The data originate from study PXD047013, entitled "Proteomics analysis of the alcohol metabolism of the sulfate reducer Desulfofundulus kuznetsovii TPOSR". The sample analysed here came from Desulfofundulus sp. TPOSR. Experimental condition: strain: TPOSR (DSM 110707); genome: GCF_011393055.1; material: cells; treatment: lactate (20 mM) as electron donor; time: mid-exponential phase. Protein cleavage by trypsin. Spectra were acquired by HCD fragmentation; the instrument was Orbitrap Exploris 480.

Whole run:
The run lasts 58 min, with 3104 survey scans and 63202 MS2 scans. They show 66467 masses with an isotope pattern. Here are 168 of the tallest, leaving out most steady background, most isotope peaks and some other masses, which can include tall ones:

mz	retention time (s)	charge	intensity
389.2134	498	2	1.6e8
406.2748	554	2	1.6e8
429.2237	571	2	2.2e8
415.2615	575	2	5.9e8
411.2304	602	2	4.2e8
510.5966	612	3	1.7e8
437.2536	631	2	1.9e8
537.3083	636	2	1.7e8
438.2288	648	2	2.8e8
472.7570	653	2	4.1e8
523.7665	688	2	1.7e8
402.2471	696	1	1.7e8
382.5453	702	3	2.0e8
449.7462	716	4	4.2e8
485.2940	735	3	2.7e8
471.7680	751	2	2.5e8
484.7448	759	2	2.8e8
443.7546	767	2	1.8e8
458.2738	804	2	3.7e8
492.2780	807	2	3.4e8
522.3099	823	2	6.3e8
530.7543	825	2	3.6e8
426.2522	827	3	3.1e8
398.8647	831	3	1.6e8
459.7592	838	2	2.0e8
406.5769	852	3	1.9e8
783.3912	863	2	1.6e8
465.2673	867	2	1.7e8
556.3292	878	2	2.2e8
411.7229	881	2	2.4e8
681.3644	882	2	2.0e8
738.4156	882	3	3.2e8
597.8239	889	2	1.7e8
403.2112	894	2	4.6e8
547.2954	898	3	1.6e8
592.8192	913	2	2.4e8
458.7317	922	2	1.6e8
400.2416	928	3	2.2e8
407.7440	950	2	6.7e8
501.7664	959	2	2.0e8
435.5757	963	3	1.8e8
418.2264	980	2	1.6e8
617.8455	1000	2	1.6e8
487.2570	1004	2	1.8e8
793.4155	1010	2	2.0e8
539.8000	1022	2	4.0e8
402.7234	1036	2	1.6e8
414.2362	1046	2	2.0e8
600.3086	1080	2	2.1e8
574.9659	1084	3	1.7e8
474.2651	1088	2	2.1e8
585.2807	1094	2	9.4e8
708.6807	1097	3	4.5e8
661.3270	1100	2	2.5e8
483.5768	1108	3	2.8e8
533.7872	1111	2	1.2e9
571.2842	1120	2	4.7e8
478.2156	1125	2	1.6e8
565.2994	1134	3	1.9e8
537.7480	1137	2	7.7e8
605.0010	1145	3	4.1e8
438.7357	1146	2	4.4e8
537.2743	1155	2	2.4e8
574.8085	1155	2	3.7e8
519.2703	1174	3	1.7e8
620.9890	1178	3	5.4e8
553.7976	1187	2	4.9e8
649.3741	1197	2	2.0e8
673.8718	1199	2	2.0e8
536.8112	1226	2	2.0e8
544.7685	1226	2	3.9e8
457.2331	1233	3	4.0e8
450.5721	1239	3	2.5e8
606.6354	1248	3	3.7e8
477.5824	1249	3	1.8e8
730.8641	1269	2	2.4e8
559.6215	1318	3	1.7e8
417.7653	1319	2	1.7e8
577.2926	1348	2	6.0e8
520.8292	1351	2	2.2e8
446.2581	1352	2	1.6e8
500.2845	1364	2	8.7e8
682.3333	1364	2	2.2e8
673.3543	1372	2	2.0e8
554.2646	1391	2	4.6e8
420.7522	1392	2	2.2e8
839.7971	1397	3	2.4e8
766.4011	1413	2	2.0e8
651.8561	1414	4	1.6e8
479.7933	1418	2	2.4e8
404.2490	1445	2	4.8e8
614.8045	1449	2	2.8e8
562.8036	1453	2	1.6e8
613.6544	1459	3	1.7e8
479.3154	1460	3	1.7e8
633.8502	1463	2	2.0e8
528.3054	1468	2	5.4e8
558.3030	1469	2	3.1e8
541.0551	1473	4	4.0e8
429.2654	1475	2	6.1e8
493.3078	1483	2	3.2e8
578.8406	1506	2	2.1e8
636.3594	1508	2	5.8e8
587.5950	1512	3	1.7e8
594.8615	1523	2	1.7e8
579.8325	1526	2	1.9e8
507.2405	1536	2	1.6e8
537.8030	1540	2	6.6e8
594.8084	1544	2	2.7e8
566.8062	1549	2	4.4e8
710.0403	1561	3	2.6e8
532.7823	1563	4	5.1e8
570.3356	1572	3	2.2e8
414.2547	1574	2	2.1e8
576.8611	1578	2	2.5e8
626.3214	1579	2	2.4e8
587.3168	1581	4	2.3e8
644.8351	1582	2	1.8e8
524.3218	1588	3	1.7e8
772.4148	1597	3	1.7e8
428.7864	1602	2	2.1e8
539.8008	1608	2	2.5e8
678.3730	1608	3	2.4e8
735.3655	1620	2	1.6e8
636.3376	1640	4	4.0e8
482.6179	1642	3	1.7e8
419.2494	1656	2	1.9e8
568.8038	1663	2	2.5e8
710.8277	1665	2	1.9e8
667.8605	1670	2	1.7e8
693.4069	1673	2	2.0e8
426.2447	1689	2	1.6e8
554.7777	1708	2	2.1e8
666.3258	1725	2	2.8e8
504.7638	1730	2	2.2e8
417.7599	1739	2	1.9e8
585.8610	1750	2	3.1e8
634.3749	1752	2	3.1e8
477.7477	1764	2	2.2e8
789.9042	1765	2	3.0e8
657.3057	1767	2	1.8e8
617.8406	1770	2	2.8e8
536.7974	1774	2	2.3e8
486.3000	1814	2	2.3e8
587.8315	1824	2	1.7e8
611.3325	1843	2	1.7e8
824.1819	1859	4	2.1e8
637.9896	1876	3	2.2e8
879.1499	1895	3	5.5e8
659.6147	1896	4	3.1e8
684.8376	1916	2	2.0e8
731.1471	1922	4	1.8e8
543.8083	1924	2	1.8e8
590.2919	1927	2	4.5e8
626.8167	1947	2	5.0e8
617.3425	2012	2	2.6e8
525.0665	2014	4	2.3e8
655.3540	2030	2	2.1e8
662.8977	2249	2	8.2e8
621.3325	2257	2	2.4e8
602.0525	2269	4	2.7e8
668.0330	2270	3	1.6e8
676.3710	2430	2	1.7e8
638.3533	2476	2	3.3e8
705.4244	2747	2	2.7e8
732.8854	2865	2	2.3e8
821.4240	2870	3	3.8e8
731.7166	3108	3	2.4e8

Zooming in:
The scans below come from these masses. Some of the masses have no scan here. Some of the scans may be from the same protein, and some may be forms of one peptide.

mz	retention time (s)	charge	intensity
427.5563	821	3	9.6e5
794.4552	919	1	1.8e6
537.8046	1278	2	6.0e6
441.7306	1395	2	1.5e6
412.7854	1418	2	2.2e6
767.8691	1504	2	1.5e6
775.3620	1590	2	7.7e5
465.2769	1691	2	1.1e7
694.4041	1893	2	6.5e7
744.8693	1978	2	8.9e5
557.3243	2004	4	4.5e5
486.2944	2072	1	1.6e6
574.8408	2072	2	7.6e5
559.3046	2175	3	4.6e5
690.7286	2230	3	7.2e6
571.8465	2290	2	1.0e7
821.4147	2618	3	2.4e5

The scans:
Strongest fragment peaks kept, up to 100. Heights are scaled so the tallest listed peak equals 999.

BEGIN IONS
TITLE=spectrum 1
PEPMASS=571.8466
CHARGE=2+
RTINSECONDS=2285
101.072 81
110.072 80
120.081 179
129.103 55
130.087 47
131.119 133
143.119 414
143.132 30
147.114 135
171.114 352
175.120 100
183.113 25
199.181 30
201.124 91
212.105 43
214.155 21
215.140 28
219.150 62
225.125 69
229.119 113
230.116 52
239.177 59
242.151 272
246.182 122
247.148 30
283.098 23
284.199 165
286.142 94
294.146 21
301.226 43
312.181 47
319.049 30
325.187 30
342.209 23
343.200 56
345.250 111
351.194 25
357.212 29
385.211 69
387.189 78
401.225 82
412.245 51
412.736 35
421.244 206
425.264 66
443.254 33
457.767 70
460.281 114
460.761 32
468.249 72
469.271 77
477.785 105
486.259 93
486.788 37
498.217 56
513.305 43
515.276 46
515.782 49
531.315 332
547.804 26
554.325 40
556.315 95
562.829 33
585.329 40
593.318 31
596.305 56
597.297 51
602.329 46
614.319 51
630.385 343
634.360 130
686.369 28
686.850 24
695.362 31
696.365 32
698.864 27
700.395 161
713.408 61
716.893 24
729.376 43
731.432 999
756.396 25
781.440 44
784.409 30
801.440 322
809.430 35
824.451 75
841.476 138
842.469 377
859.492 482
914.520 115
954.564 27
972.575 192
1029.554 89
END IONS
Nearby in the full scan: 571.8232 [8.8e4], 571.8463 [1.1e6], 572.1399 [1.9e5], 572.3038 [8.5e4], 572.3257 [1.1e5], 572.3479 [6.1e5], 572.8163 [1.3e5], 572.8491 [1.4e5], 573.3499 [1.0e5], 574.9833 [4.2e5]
Likeliest peptide: GLLQTVADVVK [99%]
Fragment annotation:
* 101.072 = imm. Q
* 129.103 = y1-H2O
* 130.087 = y1-NH3
* 143.119 = a2
* 147.114 = y1
* 171.114 = b2
* 183.113 = TV-H2O internal
* 201.124 = TV internal
* 212.105 = QT-H2O internal
* 214.155 = LQ-CO internal
* 230.116 = QT internal
* 242.151 = LQ internal
* 246.182 = y2
* 284.199 = b3
* 286.142 = VAD internal
* 325.187 = LQT-H2O internal
* 343.200 = LQT internal
* 345.250 = y3
* 357.212 = y7-H2O^2+
* 385.211 = VADV internal
* 387.189 = TVAD internal
* 421.244 = y8-H2O^2+
* 443.254 = y4-NH3
* 460.281 = y4
* 477.785 = y9-H2O^2+
* 486.788 = y9^2+
* 513.305 = b5
* 531.315 = y5
* 630.385 = y6
* 731.432 = y7
* 841.476 = y8-H2O
* 842.469 = y8-NH3
* 859.492 = y8
* 954.564 = y9-H2O
* 972.575 = y9

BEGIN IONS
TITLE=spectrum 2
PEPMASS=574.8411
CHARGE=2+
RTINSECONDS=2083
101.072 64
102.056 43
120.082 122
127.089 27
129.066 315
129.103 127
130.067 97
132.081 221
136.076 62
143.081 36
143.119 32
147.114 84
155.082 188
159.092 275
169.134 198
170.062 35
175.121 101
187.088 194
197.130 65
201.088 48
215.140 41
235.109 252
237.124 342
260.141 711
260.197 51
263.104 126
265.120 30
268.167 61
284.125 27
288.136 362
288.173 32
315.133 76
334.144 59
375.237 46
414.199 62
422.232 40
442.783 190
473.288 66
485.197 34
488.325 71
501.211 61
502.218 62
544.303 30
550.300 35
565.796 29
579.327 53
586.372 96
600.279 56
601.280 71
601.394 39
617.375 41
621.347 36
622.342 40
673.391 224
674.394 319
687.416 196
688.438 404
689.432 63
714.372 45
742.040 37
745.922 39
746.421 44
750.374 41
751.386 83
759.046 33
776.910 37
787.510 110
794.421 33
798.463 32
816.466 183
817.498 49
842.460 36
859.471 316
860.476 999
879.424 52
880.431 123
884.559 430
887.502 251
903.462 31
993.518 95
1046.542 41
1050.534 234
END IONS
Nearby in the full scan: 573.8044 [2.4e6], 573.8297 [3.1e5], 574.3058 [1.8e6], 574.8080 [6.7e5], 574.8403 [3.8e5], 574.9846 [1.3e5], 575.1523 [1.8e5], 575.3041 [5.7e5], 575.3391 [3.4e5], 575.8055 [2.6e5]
Likeliest peptide: TYPVSLILSR [99%]
Fragment annotation:
* 136.076 = imm. Y
* 175.121 = y1
* 237.124 = a2
* 265.120 = b2
* 375.237 = y3
* 442.783 = y8^2+
* 488.325 = y4
* 688.438 = y6
* 787.510 = y7
* 884.559 = y8

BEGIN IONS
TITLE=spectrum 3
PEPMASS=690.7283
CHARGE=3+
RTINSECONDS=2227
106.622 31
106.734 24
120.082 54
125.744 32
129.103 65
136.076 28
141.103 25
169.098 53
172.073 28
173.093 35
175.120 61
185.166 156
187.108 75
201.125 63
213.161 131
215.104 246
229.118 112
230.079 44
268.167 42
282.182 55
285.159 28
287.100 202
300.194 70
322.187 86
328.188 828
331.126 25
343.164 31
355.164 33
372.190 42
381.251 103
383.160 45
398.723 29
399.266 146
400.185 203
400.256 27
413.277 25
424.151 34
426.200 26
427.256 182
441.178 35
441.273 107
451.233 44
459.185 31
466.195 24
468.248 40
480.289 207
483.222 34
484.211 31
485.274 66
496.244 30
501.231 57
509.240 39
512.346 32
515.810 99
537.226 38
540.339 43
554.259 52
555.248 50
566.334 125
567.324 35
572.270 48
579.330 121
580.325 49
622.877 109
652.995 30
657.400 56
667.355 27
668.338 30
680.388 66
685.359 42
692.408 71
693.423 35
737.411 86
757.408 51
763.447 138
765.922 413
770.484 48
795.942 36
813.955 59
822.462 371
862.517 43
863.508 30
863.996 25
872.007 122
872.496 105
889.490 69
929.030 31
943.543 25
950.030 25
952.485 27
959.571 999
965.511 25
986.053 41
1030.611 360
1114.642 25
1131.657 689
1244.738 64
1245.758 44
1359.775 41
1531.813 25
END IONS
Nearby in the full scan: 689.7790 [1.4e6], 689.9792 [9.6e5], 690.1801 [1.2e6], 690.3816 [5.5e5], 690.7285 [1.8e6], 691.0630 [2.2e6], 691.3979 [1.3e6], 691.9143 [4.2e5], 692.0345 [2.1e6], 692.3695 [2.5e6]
Likeliest peptide: VDLVLGNDITAPVAIKEFR [99%]
Fragment annotation:
* 120.082 = imm. F
* 141.103 = AP-CO internal
* 169.098 = AP internal
* 172.073 = GN internal
* 173.093 = TA internal
* 175.120 = y1
* 185.166 = LV-CO internal
* 187.108 = a2
* 201.125 = DL-CO internal
* 213.161 = LV internal
* 215.104 = b2
* 229.118 = DL internal
* 230.079 = ND internal
* 268.167 = APV internal
* 285.159 = LGN internal
* 287.100 = GND internal
* 300.194 = a3
* 322.187 = y2
* 328.188 = b3
* 343.164 = NDI internal
* 381.251 = PVAI internal
* 400.185 = LGND internal
* 427.256 = b4
* 441.273 = DLVL internal
* 451.233 = y3
* 480.289 = y8^2+
* 512.346 = a5
* 515.810 = y9^2+
* 540.339 = b5
* 566.334 = y10^2+
* 579.330 = y4
* 622.877 = y11^2+
* 680.388 = y12^2+
* 692.408 = y5
* 737.411 = y13^2+
* 757.408 = y14-NH3^2+
* 763.447 = y6
* 765.922 = y14^2+
* 813.955 = y15-NH3^2+
* 822.462 = y15^2+
* 862.517 = y7
* 872.007 = y16^2+
* 959.571 = y8
* 986.053 = y18^2+
* 1030.611 = y9
* 1114.642 = y10-NH3
* 1131.657 = y10
* 1244.738 = y11
* 1359.775 = y12

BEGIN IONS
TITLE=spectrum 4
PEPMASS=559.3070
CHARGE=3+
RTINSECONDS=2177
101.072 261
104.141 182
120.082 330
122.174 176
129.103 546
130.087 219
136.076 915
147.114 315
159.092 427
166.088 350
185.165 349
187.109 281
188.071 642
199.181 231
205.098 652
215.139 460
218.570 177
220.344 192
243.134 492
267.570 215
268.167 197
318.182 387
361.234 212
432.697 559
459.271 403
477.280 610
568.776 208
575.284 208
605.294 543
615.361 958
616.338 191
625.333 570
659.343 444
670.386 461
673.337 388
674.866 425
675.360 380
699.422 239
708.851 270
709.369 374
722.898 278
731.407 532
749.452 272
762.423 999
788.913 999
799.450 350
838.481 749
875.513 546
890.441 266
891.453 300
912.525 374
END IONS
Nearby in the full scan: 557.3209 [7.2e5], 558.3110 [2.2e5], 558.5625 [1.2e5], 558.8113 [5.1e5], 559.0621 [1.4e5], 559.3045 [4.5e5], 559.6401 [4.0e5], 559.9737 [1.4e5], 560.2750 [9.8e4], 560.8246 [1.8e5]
Likeliest peptide: VDLVLGNDITAPVAIK, carrying a calcium ion in place of two protons (+37.947 Da) at an undetermined site [40%]
Fragment annotation:
* 129.103 = y1-H2O
* 130.087 = y1-NH3
* 147.114 = y1
* 187.109 = a2
* 625.333 = y12^2+
* 674.866 = y13^2+
* 722.898 = y14-NH3^2+
* 731.407 = y14^2+
* 788.913 = y15^2+

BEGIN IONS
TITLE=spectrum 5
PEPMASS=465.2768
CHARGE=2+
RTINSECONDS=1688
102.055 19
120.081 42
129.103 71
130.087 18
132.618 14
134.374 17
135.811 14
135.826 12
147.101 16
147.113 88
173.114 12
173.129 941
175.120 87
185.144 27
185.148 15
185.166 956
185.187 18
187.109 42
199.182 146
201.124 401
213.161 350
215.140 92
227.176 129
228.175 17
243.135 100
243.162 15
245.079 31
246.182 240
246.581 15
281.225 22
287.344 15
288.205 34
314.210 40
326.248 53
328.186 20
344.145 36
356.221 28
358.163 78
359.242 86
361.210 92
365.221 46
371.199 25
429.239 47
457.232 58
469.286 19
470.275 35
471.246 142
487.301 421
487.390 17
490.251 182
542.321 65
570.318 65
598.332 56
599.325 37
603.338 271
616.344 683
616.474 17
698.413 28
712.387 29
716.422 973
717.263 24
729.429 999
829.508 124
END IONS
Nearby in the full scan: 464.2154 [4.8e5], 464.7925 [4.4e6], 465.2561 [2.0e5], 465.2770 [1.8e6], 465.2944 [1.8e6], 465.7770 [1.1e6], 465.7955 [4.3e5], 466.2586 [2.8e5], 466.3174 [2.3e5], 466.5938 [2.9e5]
Likeliest peptide: SLLEQALR [99%]
Fragment annotation:
* 102.055 = imm. E
* 173.129 = a2
* 175.120 = y1
* 199.182 = LL-CO internal
* 201.124 = b2
* 215.140 = LE-CO internal
* 227.176 = LL internal
* 243.135 = LE internal
* 288.205 = y2
* 314.210 = b3
* 356.221 = LLE internal
* 359.242 = y3
* 365.221 = y6^2+
* 470.275 = y4-NH3
* 487.301 = y4
* 598.332 = y5-H2O
* 616.344 = y5
* 729.429 = y6
Another precursor seems to contribute: VILLEDVK (2+, m/z 464.79): y1 147.113, b2 213.161, y2 246.182, b3 326.248, y3 361.210, y4 490.251, y5 603.338, y6 716.422, y7 829.508

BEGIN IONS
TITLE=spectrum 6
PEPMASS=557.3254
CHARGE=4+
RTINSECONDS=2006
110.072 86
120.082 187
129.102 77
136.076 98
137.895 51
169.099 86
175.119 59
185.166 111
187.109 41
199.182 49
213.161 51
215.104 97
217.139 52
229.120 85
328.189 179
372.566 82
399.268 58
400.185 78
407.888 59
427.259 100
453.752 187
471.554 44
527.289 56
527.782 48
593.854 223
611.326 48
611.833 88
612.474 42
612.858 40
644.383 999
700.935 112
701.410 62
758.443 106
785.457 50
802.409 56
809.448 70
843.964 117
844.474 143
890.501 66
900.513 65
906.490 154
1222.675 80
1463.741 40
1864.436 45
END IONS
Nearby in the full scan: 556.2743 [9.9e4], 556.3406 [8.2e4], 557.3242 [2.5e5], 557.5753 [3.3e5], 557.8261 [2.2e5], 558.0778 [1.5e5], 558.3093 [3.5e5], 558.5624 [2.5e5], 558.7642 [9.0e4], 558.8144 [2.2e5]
Relative to scan 3, the neutral mass is about 156.11 Da heavier. The peaks in common include scan 3's b2, b3, b4 and y1. Shifted by that mass, divided by the ion's charge: that scan's y9^2+ to 593.854 (y10^2+ here), y10^2+ to 644.383 (y11^2+ here), y11^2+ to 700.935 (y12^2+ here), y12^2+ to 758.443 (y13^2+ here), y14^2+ to 843.964 (y15^2+ here).
Likeliest peptide: VDLVLGNDITAPVAIKEFRR [99%]
Fragment annotation:
* 120.082 = imm. F
* 169.099 = AP internal
* 175.119 = y1
* 185.166 = LV-CO internal
* 187.109 = a2
* 213.161 = LV internal
* 215.104 = b2
* 229.120 = DL internal
* 328.189 = b3
* 372.566 = y9^3+
* 400.185 = LGND internal
* 427.259 = b4
* 593.854 = y10^2+
* 644.383 = y11^2+
* 700.935 = y12^2+
* 758.443 = y13^2+
* 843.964 = y15^2+
* 900.513 = y16^2+

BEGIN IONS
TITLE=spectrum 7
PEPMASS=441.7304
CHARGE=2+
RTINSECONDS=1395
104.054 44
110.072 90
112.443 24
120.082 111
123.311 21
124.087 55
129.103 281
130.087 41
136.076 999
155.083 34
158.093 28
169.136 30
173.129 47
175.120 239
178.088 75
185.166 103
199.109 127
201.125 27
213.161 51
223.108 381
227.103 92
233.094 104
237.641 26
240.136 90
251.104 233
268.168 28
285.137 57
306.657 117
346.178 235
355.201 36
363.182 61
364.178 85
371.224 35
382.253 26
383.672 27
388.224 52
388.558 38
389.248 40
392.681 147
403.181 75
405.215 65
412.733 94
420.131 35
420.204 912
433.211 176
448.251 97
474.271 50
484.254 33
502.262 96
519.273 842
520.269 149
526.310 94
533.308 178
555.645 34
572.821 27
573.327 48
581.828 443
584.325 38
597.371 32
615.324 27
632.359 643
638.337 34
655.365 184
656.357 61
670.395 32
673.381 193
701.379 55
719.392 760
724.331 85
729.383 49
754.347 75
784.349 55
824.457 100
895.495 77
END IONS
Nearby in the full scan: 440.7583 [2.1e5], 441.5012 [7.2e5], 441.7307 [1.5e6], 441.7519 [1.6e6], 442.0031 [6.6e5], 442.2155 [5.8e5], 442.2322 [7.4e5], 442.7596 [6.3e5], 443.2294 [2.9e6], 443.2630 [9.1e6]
Likeliest peptide: YSLVGGMR [99%]
Fragment annotation:
* 104.054 = imm. M
* 136.076 = imm. Y
* 158.093 = y1-NH3
* 173.129 = SL-CO internal
* 175.120 = y1
* 185.166 = LV-CO internal
* 201.125 = SL internal
* 213.161 = LV internal
* 223.108 = a2
* 233.094 = b2-H2O
* 251.104 = b2
* 346.178 = b3-H2O
* 363.182 = y3
* 403.181 = y4-NH3
* 420.204 = y4
* 519.273 = y5
* 632.359 = y6
* 701.379 = y7-H2O
* 719.392 = y7

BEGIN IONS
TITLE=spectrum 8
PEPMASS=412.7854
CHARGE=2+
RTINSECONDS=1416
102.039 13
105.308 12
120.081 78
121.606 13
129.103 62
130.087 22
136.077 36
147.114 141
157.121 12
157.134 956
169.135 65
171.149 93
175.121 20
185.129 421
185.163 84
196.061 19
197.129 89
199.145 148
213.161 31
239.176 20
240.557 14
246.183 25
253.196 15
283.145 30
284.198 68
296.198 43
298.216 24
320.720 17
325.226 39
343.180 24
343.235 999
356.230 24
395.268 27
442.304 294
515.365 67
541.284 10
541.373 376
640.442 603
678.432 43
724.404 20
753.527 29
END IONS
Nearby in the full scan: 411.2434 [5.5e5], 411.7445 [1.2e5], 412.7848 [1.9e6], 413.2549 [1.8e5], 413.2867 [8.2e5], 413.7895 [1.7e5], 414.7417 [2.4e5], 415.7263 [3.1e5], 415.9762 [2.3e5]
Likeliest peptide: LVAVVPVK [95%]
Fragment annotation:
* 129.103 = y1-H2O
* 130.087 = y1-NH3
* 147.114 = y1
* 185.163 = a2
* 213.161 = b2
* 246.183 = y2
* 284.198 = b3
* 296.198 = VVP internal
* 325.226 = y3-H2O
* 343.235 = y3
* 395.268 = VVPV internal
* 442.304 = y4
* 541.373 = y5

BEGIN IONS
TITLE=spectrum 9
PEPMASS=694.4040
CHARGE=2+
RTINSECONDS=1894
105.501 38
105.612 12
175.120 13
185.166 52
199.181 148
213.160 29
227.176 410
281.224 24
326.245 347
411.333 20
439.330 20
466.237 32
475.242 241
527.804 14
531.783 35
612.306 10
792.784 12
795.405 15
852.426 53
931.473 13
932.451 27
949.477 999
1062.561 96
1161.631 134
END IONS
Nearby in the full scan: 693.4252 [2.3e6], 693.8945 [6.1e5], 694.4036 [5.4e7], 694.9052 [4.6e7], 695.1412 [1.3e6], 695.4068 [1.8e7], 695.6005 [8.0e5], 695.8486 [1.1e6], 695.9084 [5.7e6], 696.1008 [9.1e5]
Likeliest peptide: LIVIPGTQEVYR [99%]
Fragment annotation:
* 175.120 = y1
* 185.166 = IV-CO internal
* 199.181 = a2
* 213.160 = IV internal
* 227.176 = b2
* 326.245 = b3
* 411.333 = a4
* 439.330 = b4
* 466.237 = y8-H2O^2+
* 475.242 = y8^2+
* 531.783 = y9^2+
* 612.306 = PGTQEV internal
* 795.405 = y6
* 852.426 = y7
* 931.473 = y8-H2O
* 932.451 = y8-NH3
* 949.477 = y8
* 1062.561 = y9
* 1161.631 = y10

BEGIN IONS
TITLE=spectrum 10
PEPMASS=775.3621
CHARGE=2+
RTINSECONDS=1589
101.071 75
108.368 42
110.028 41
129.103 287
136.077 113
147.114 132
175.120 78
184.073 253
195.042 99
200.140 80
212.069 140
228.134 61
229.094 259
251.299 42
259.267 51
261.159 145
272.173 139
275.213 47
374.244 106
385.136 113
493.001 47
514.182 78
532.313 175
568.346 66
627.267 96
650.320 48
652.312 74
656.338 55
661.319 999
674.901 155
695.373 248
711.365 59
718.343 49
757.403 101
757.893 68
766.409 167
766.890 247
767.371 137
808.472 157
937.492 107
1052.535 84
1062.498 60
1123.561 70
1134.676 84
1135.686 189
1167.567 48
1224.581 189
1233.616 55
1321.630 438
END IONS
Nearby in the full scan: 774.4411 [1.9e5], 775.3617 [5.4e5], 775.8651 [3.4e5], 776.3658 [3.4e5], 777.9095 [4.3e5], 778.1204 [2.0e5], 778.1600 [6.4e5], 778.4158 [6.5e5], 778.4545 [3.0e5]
Likeliest peptide: NNPGDDEIYSALNK [99%]
Fragment annotation:
* 129.103 = y1-H2O
* 136.077 = imm. Y
* 147.114 = y1
* 200.140 = LN-CO internal
* 212.069 = b2-NH3
* 228.134 = LN internal
* 229.094 = b2
* 261.159 = y2
* 374.244 = y3
* 385.136 = PGDD internal
* 514.182 = PGDDE internal
* 532.313 = y5
* 627.267 = PGDDEI internal
* 652.312 = y12-H2O^2+
* 661.319 = y12^2+
* 695.373 = y6
* 718.343 = y13^2+
* 808.472 = y7
* 937.492 = y8
* 1052.535 = y9
* 1167.567 = y10
* 1224.581 = y11
* 1321.630 = y12

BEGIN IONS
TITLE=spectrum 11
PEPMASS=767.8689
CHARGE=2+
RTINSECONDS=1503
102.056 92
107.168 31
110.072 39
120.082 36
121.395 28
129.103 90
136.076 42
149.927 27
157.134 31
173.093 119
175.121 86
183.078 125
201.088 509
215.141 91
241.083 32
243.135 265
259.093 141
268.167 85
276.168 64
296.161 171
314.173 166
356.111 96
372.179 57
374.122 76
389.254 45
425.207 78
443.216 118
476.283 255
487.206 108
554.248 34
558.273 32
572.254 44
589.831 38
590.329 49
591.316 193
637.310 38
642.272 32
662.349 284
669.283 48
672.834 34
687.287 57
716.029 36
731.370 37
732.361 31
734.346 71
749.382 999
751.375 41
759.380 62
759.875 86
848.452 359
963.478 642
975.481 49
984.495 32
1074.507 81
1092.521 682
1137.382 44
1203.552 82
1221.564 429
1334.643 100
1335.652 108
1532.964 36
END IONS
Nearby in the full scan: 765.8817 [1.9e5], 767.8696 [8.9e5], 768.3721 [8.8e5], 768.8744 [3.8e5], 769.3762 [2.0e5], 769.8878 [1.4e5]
Likeliest peptide: EALEEDVSADSLTR [99%]
Fragment annotation:
* 102.056 = a1
* 173.093 = a2
* 175.121 = y1
* 183.078 = b2-H2O
* 201.088 = b2
* 215.141 = LT internal
* 241.083 = EE-H2O internal
* 243.135 = LE internal
* 259.093 = EE internal
* 276.168 = y2
* 296.161 = b3-H2O
* 314.173 = b3
* 356.111 = EED-H2O internal
* 372.179 = LEE internal
* 374.122 = EED internal
* 389.254 = y3
* 425.207 = b4-H2O
* 443.216 = b4
* 476.283 = y4
* 487.206 = LEED internal
* 554.248 = b5-H2O
* 572.254 = b5
* 591.316 = y5
* 662.349 = y6
* 687.287 = b6
* 731.370 = y7-H2O
* 732.361 = y7-NH3
* 749.382 = y7
* 848.452 = y8
* 963.478 = y9
* 1074.507 = y10-H2O
* 1092.521 = y10
* 1203.552 = y11-H2O
* 1221.564 = y11
* 1334.643 = y12
* 1335.652 = y12 M+1

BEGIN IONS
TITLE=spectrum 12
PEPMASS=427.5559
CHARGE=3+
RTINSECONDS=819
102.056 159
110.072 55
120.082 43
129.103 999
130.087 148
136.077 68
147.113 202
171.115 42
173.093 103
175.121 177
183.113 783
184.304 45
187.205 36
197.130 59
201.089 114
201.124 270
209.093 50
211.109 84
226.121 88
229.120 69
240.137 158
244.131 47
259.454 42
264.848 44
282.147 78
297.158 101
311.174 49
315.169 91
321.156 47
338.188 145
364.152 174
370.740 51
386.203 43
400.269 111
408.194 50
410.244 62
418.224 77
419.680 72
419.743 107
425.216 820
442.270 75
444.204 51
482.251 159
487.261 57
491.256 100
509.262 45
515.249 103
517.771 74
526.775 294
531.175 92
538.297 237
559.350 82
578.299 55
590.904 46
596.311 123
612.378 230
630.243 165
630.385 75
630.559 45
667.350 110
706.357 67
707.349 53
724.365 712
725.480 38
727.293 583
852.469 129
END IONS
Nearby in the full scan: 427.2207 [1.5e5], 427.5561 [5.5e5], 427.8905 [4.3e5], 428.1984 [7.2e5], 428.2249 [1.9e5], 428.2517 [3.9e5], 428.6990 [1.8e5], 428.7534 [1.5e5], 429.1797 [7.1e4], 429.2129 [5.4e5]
Likeliest peptide: EVAEKGEISYR [99%]
Fragment annotation:
* 102.056 = a1
* 136.077 = imm. Y
* 171.115 = VA internal
* 173.093 = AE-CO internal
* 175.121 = y1
* 201.089 = AE internal
* 201.124 = a2
* 211.109 = b2-H2O
* 229.120 = b2
* 282.147 = b3-H2O
* 297.158 = EKG-H2O internal
* 315.169 = EKG internal
* 321.156 = y2-NH3
* 338.188 = y2
* 386.203 = AEKG internal
* 408.194 = y3-NH3
* 418.224 = y7-NH3^2+
* 425.216 = y3
* 482.251 = y8-H2O^2+
* 491.256 = y8^2+
* 517.771 = y9-H2O^2+
* 526.775 = y9^2+
* 538.297 = y4
* 596.311 = b6-H2O
* 667.350 = y5
* 706.357 = y6-H2O
* 707.349 = y6-NH3
* 724.365 = y6
* 852.469 = y7

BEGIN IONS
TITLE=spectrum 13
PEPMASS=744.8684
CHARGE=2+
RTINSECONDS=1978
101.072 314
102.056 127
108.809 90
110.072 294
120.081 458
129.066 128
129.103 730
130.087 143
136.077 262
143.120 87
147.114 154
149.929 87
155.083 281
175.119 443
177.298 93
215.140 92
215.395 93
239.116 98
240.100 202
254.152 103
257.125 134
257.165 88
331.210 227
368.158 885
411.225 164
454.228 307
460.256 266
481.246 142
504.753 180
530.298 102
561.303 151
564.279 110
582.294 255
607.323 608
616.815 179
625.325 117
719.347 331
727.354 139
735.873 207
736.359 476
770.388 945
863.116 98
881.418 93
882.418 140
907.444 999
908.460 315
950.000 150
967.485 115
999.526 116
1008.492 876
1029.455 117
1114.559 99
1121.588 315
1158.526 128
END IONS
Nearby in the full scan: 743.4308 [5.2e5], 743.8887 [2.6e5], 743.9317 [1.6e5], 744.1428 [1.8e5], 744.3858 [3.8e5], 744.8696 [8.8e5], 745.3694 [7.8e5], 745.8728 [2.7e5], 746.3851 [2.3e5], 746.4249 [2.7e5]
Likeliest peptide: (pyro)-QQQLTHYFEVGR [99%]
Fragment annotation:
* 101.072 = imm. Q
* 102.056 = imm. E
* 110.072 = imm. H
* 120.081 = imm. F
* 136.077 = imm. Y
* 175.119 = y1
* 215.140 = LT internal
* 239.116 = TH internal
* 240.100 = b2
* 257.125 = QQ internal
* 331.210 = y3
* 368.158 = b3
* 454.228 = y7^2+
* 460.256 = y4
* 481.246 = b4
* 504.753 = y8^2+
* 561.303 = y9^2+
* 564.279 = b5-H2O
* 582.294 = b5
* 607.323 = y5
* 616.815 = y10-NH3^2+
* 625.325 = y10^2+
* 719.347 = b6
* 735.873 = parent-H2O^2+
* 736.359 = parent-NH3^2+
* 770.388 = y6
* 882.418 = b7
* 907.444 = y7
* 1008.492 = y8
* 1121.588 = y9
* 1158.526 = b9

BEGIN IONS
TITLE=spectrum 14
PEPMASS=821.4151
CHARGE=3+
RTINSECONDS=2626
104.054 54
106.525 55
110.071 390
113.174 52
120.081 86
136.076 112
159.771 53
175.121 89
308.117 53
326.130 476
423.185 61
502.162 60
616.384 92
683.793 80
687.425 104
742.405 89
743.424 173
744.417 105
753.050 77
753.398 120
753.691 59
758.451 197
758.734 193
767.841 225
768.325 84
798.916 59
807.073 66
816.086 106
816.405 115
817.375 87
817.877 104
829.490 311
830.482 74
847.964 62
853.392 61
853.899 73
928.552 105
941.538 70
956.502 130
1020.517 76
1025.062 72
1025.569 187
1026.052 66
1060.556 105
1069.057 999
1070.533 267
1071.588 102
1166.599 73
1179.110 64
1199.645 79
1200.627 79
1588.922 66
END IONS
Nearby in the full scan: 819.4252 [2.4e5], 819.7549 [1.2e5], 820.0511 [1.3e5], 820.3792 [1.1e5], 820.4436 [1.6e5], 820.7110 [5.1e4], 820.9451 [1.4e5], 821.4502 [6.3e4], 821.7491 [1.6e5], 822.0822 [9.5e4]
Likeliest peptide: MGHPESEVYLSNPAVAAASAILGR and a sodium ion in place of a proton (+21.982 Da), position not fixed by the fragments [40%]
Fragment annotation:
* 104.054 = imm. M
* 110.071 = imm. H
* 136.076 = imm. Y
* 175.121 = y1
* 308.117 = b3-H2O
* 326.130 = b3
* 423.185 = b4
* 616.384 = y6
* 683.793 = b12^2+
* 687.425 = y7
* 758.451 = y8
* 767.841 = b14^2+
* 817.375 = b15^2+
* 817.877 = b15^2+ M+1
* 829.490 = y9
* 928.552 = y10
* 1020.517 = y20^2+
* 1060.556 = y21-NH3^2+
* 1069.057 = y21^2+

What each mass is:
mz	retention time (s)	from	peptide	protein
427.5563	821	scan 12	EVAEKGEISYR	precorrin-2 dehydrogenase (A0A1M6L6T5)
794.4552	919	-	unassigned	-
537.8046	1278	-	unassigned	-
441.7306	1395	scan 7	YSLVGGMR	nuoH
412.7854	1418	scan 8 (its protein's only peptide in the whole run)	LVAVVPVK	Glycosyl transferase family 2 (A0A1M6LTH7) (rests on one peptide)
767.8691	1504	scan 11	EALEEDVSADSLTR	Copper amine oxidase-like N-terminal domain-containing protein (A0A6N7IWI9)
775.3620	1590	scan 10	NNPGDDEIYSALNK	Copper amine oxidase-like N-terminal domain-containing protein (A0A6N7IWI9)
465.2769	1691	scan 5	SLLEQALR	Copper amine oxidase-like N-terminal domain-containing protein (A0A6N7IWI9)
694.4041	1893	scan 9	LIVIPGTQEVYR	leuC
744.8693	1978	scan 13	(pyro)-QQQLTHYFEVGR	leuC
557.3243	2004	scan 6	VDLVLGNDITAPVAIKEFRR	leuC
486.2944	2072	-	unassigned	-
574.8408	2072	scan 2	TYPVSLILSR	precorrin-2 dehydrogenase (A0A1M6L6T5)
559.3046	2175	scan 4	VDLVLGNDITAPVAIK plus a calcium ion in place of two protons (+37.947 Da), site not determined (only a guess)	leuC, if the peptide is right
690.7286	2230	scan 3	VDLVLGNDITAPVAIKEFR	leuC
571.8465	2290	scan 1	GLLQTVADVVK	nuoH
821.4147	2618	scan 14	MGHPESEVYLSNPAVAAASAILGR, carrying a sodium ion in place of a proton (+21.982 Da) at an undetermined site (only a guess)	leuC, if the peptide is right

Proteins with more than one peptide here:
- Scans 1 and 7: 2 peptides of NADH-quinone oxidoreductase subunit H (nuoH, A0A6N7IRI9, Desulfofundulus thermobenzoicus). These scans cover residues 74-84 and 159-166 of its 350 residues.
- Scans 2 and 12: 2 peptides of precorrin-2 dehydrogenase (SAMN02745219_03065, A0A1M6L6T5, Desulfofundulus thermosubterraneus). These scans cover residues 4-13 and 52-62 of its 215 residues.
- Scans 3, 6, 9 and 13: 4 peptides of 3-isopropylmalate dehydratase large subunit (leuC, A0A1M6E590, Desulfofundulus thermosubterraneus). These scans cover residues 29-48, 88-99 and 326-337 of its 420 residues. Scans 4 and 14 may belong here too.
- Scans 5, 10 and 11: 3 peptides of Copper amine oxidase-like N-terminal domain-containing protein (GFC01_14915, A0A6N7IWI9, Desulfofundulus thermobenzoicus). These scans cover residues 146-159 and 181-202 of its 321 residues.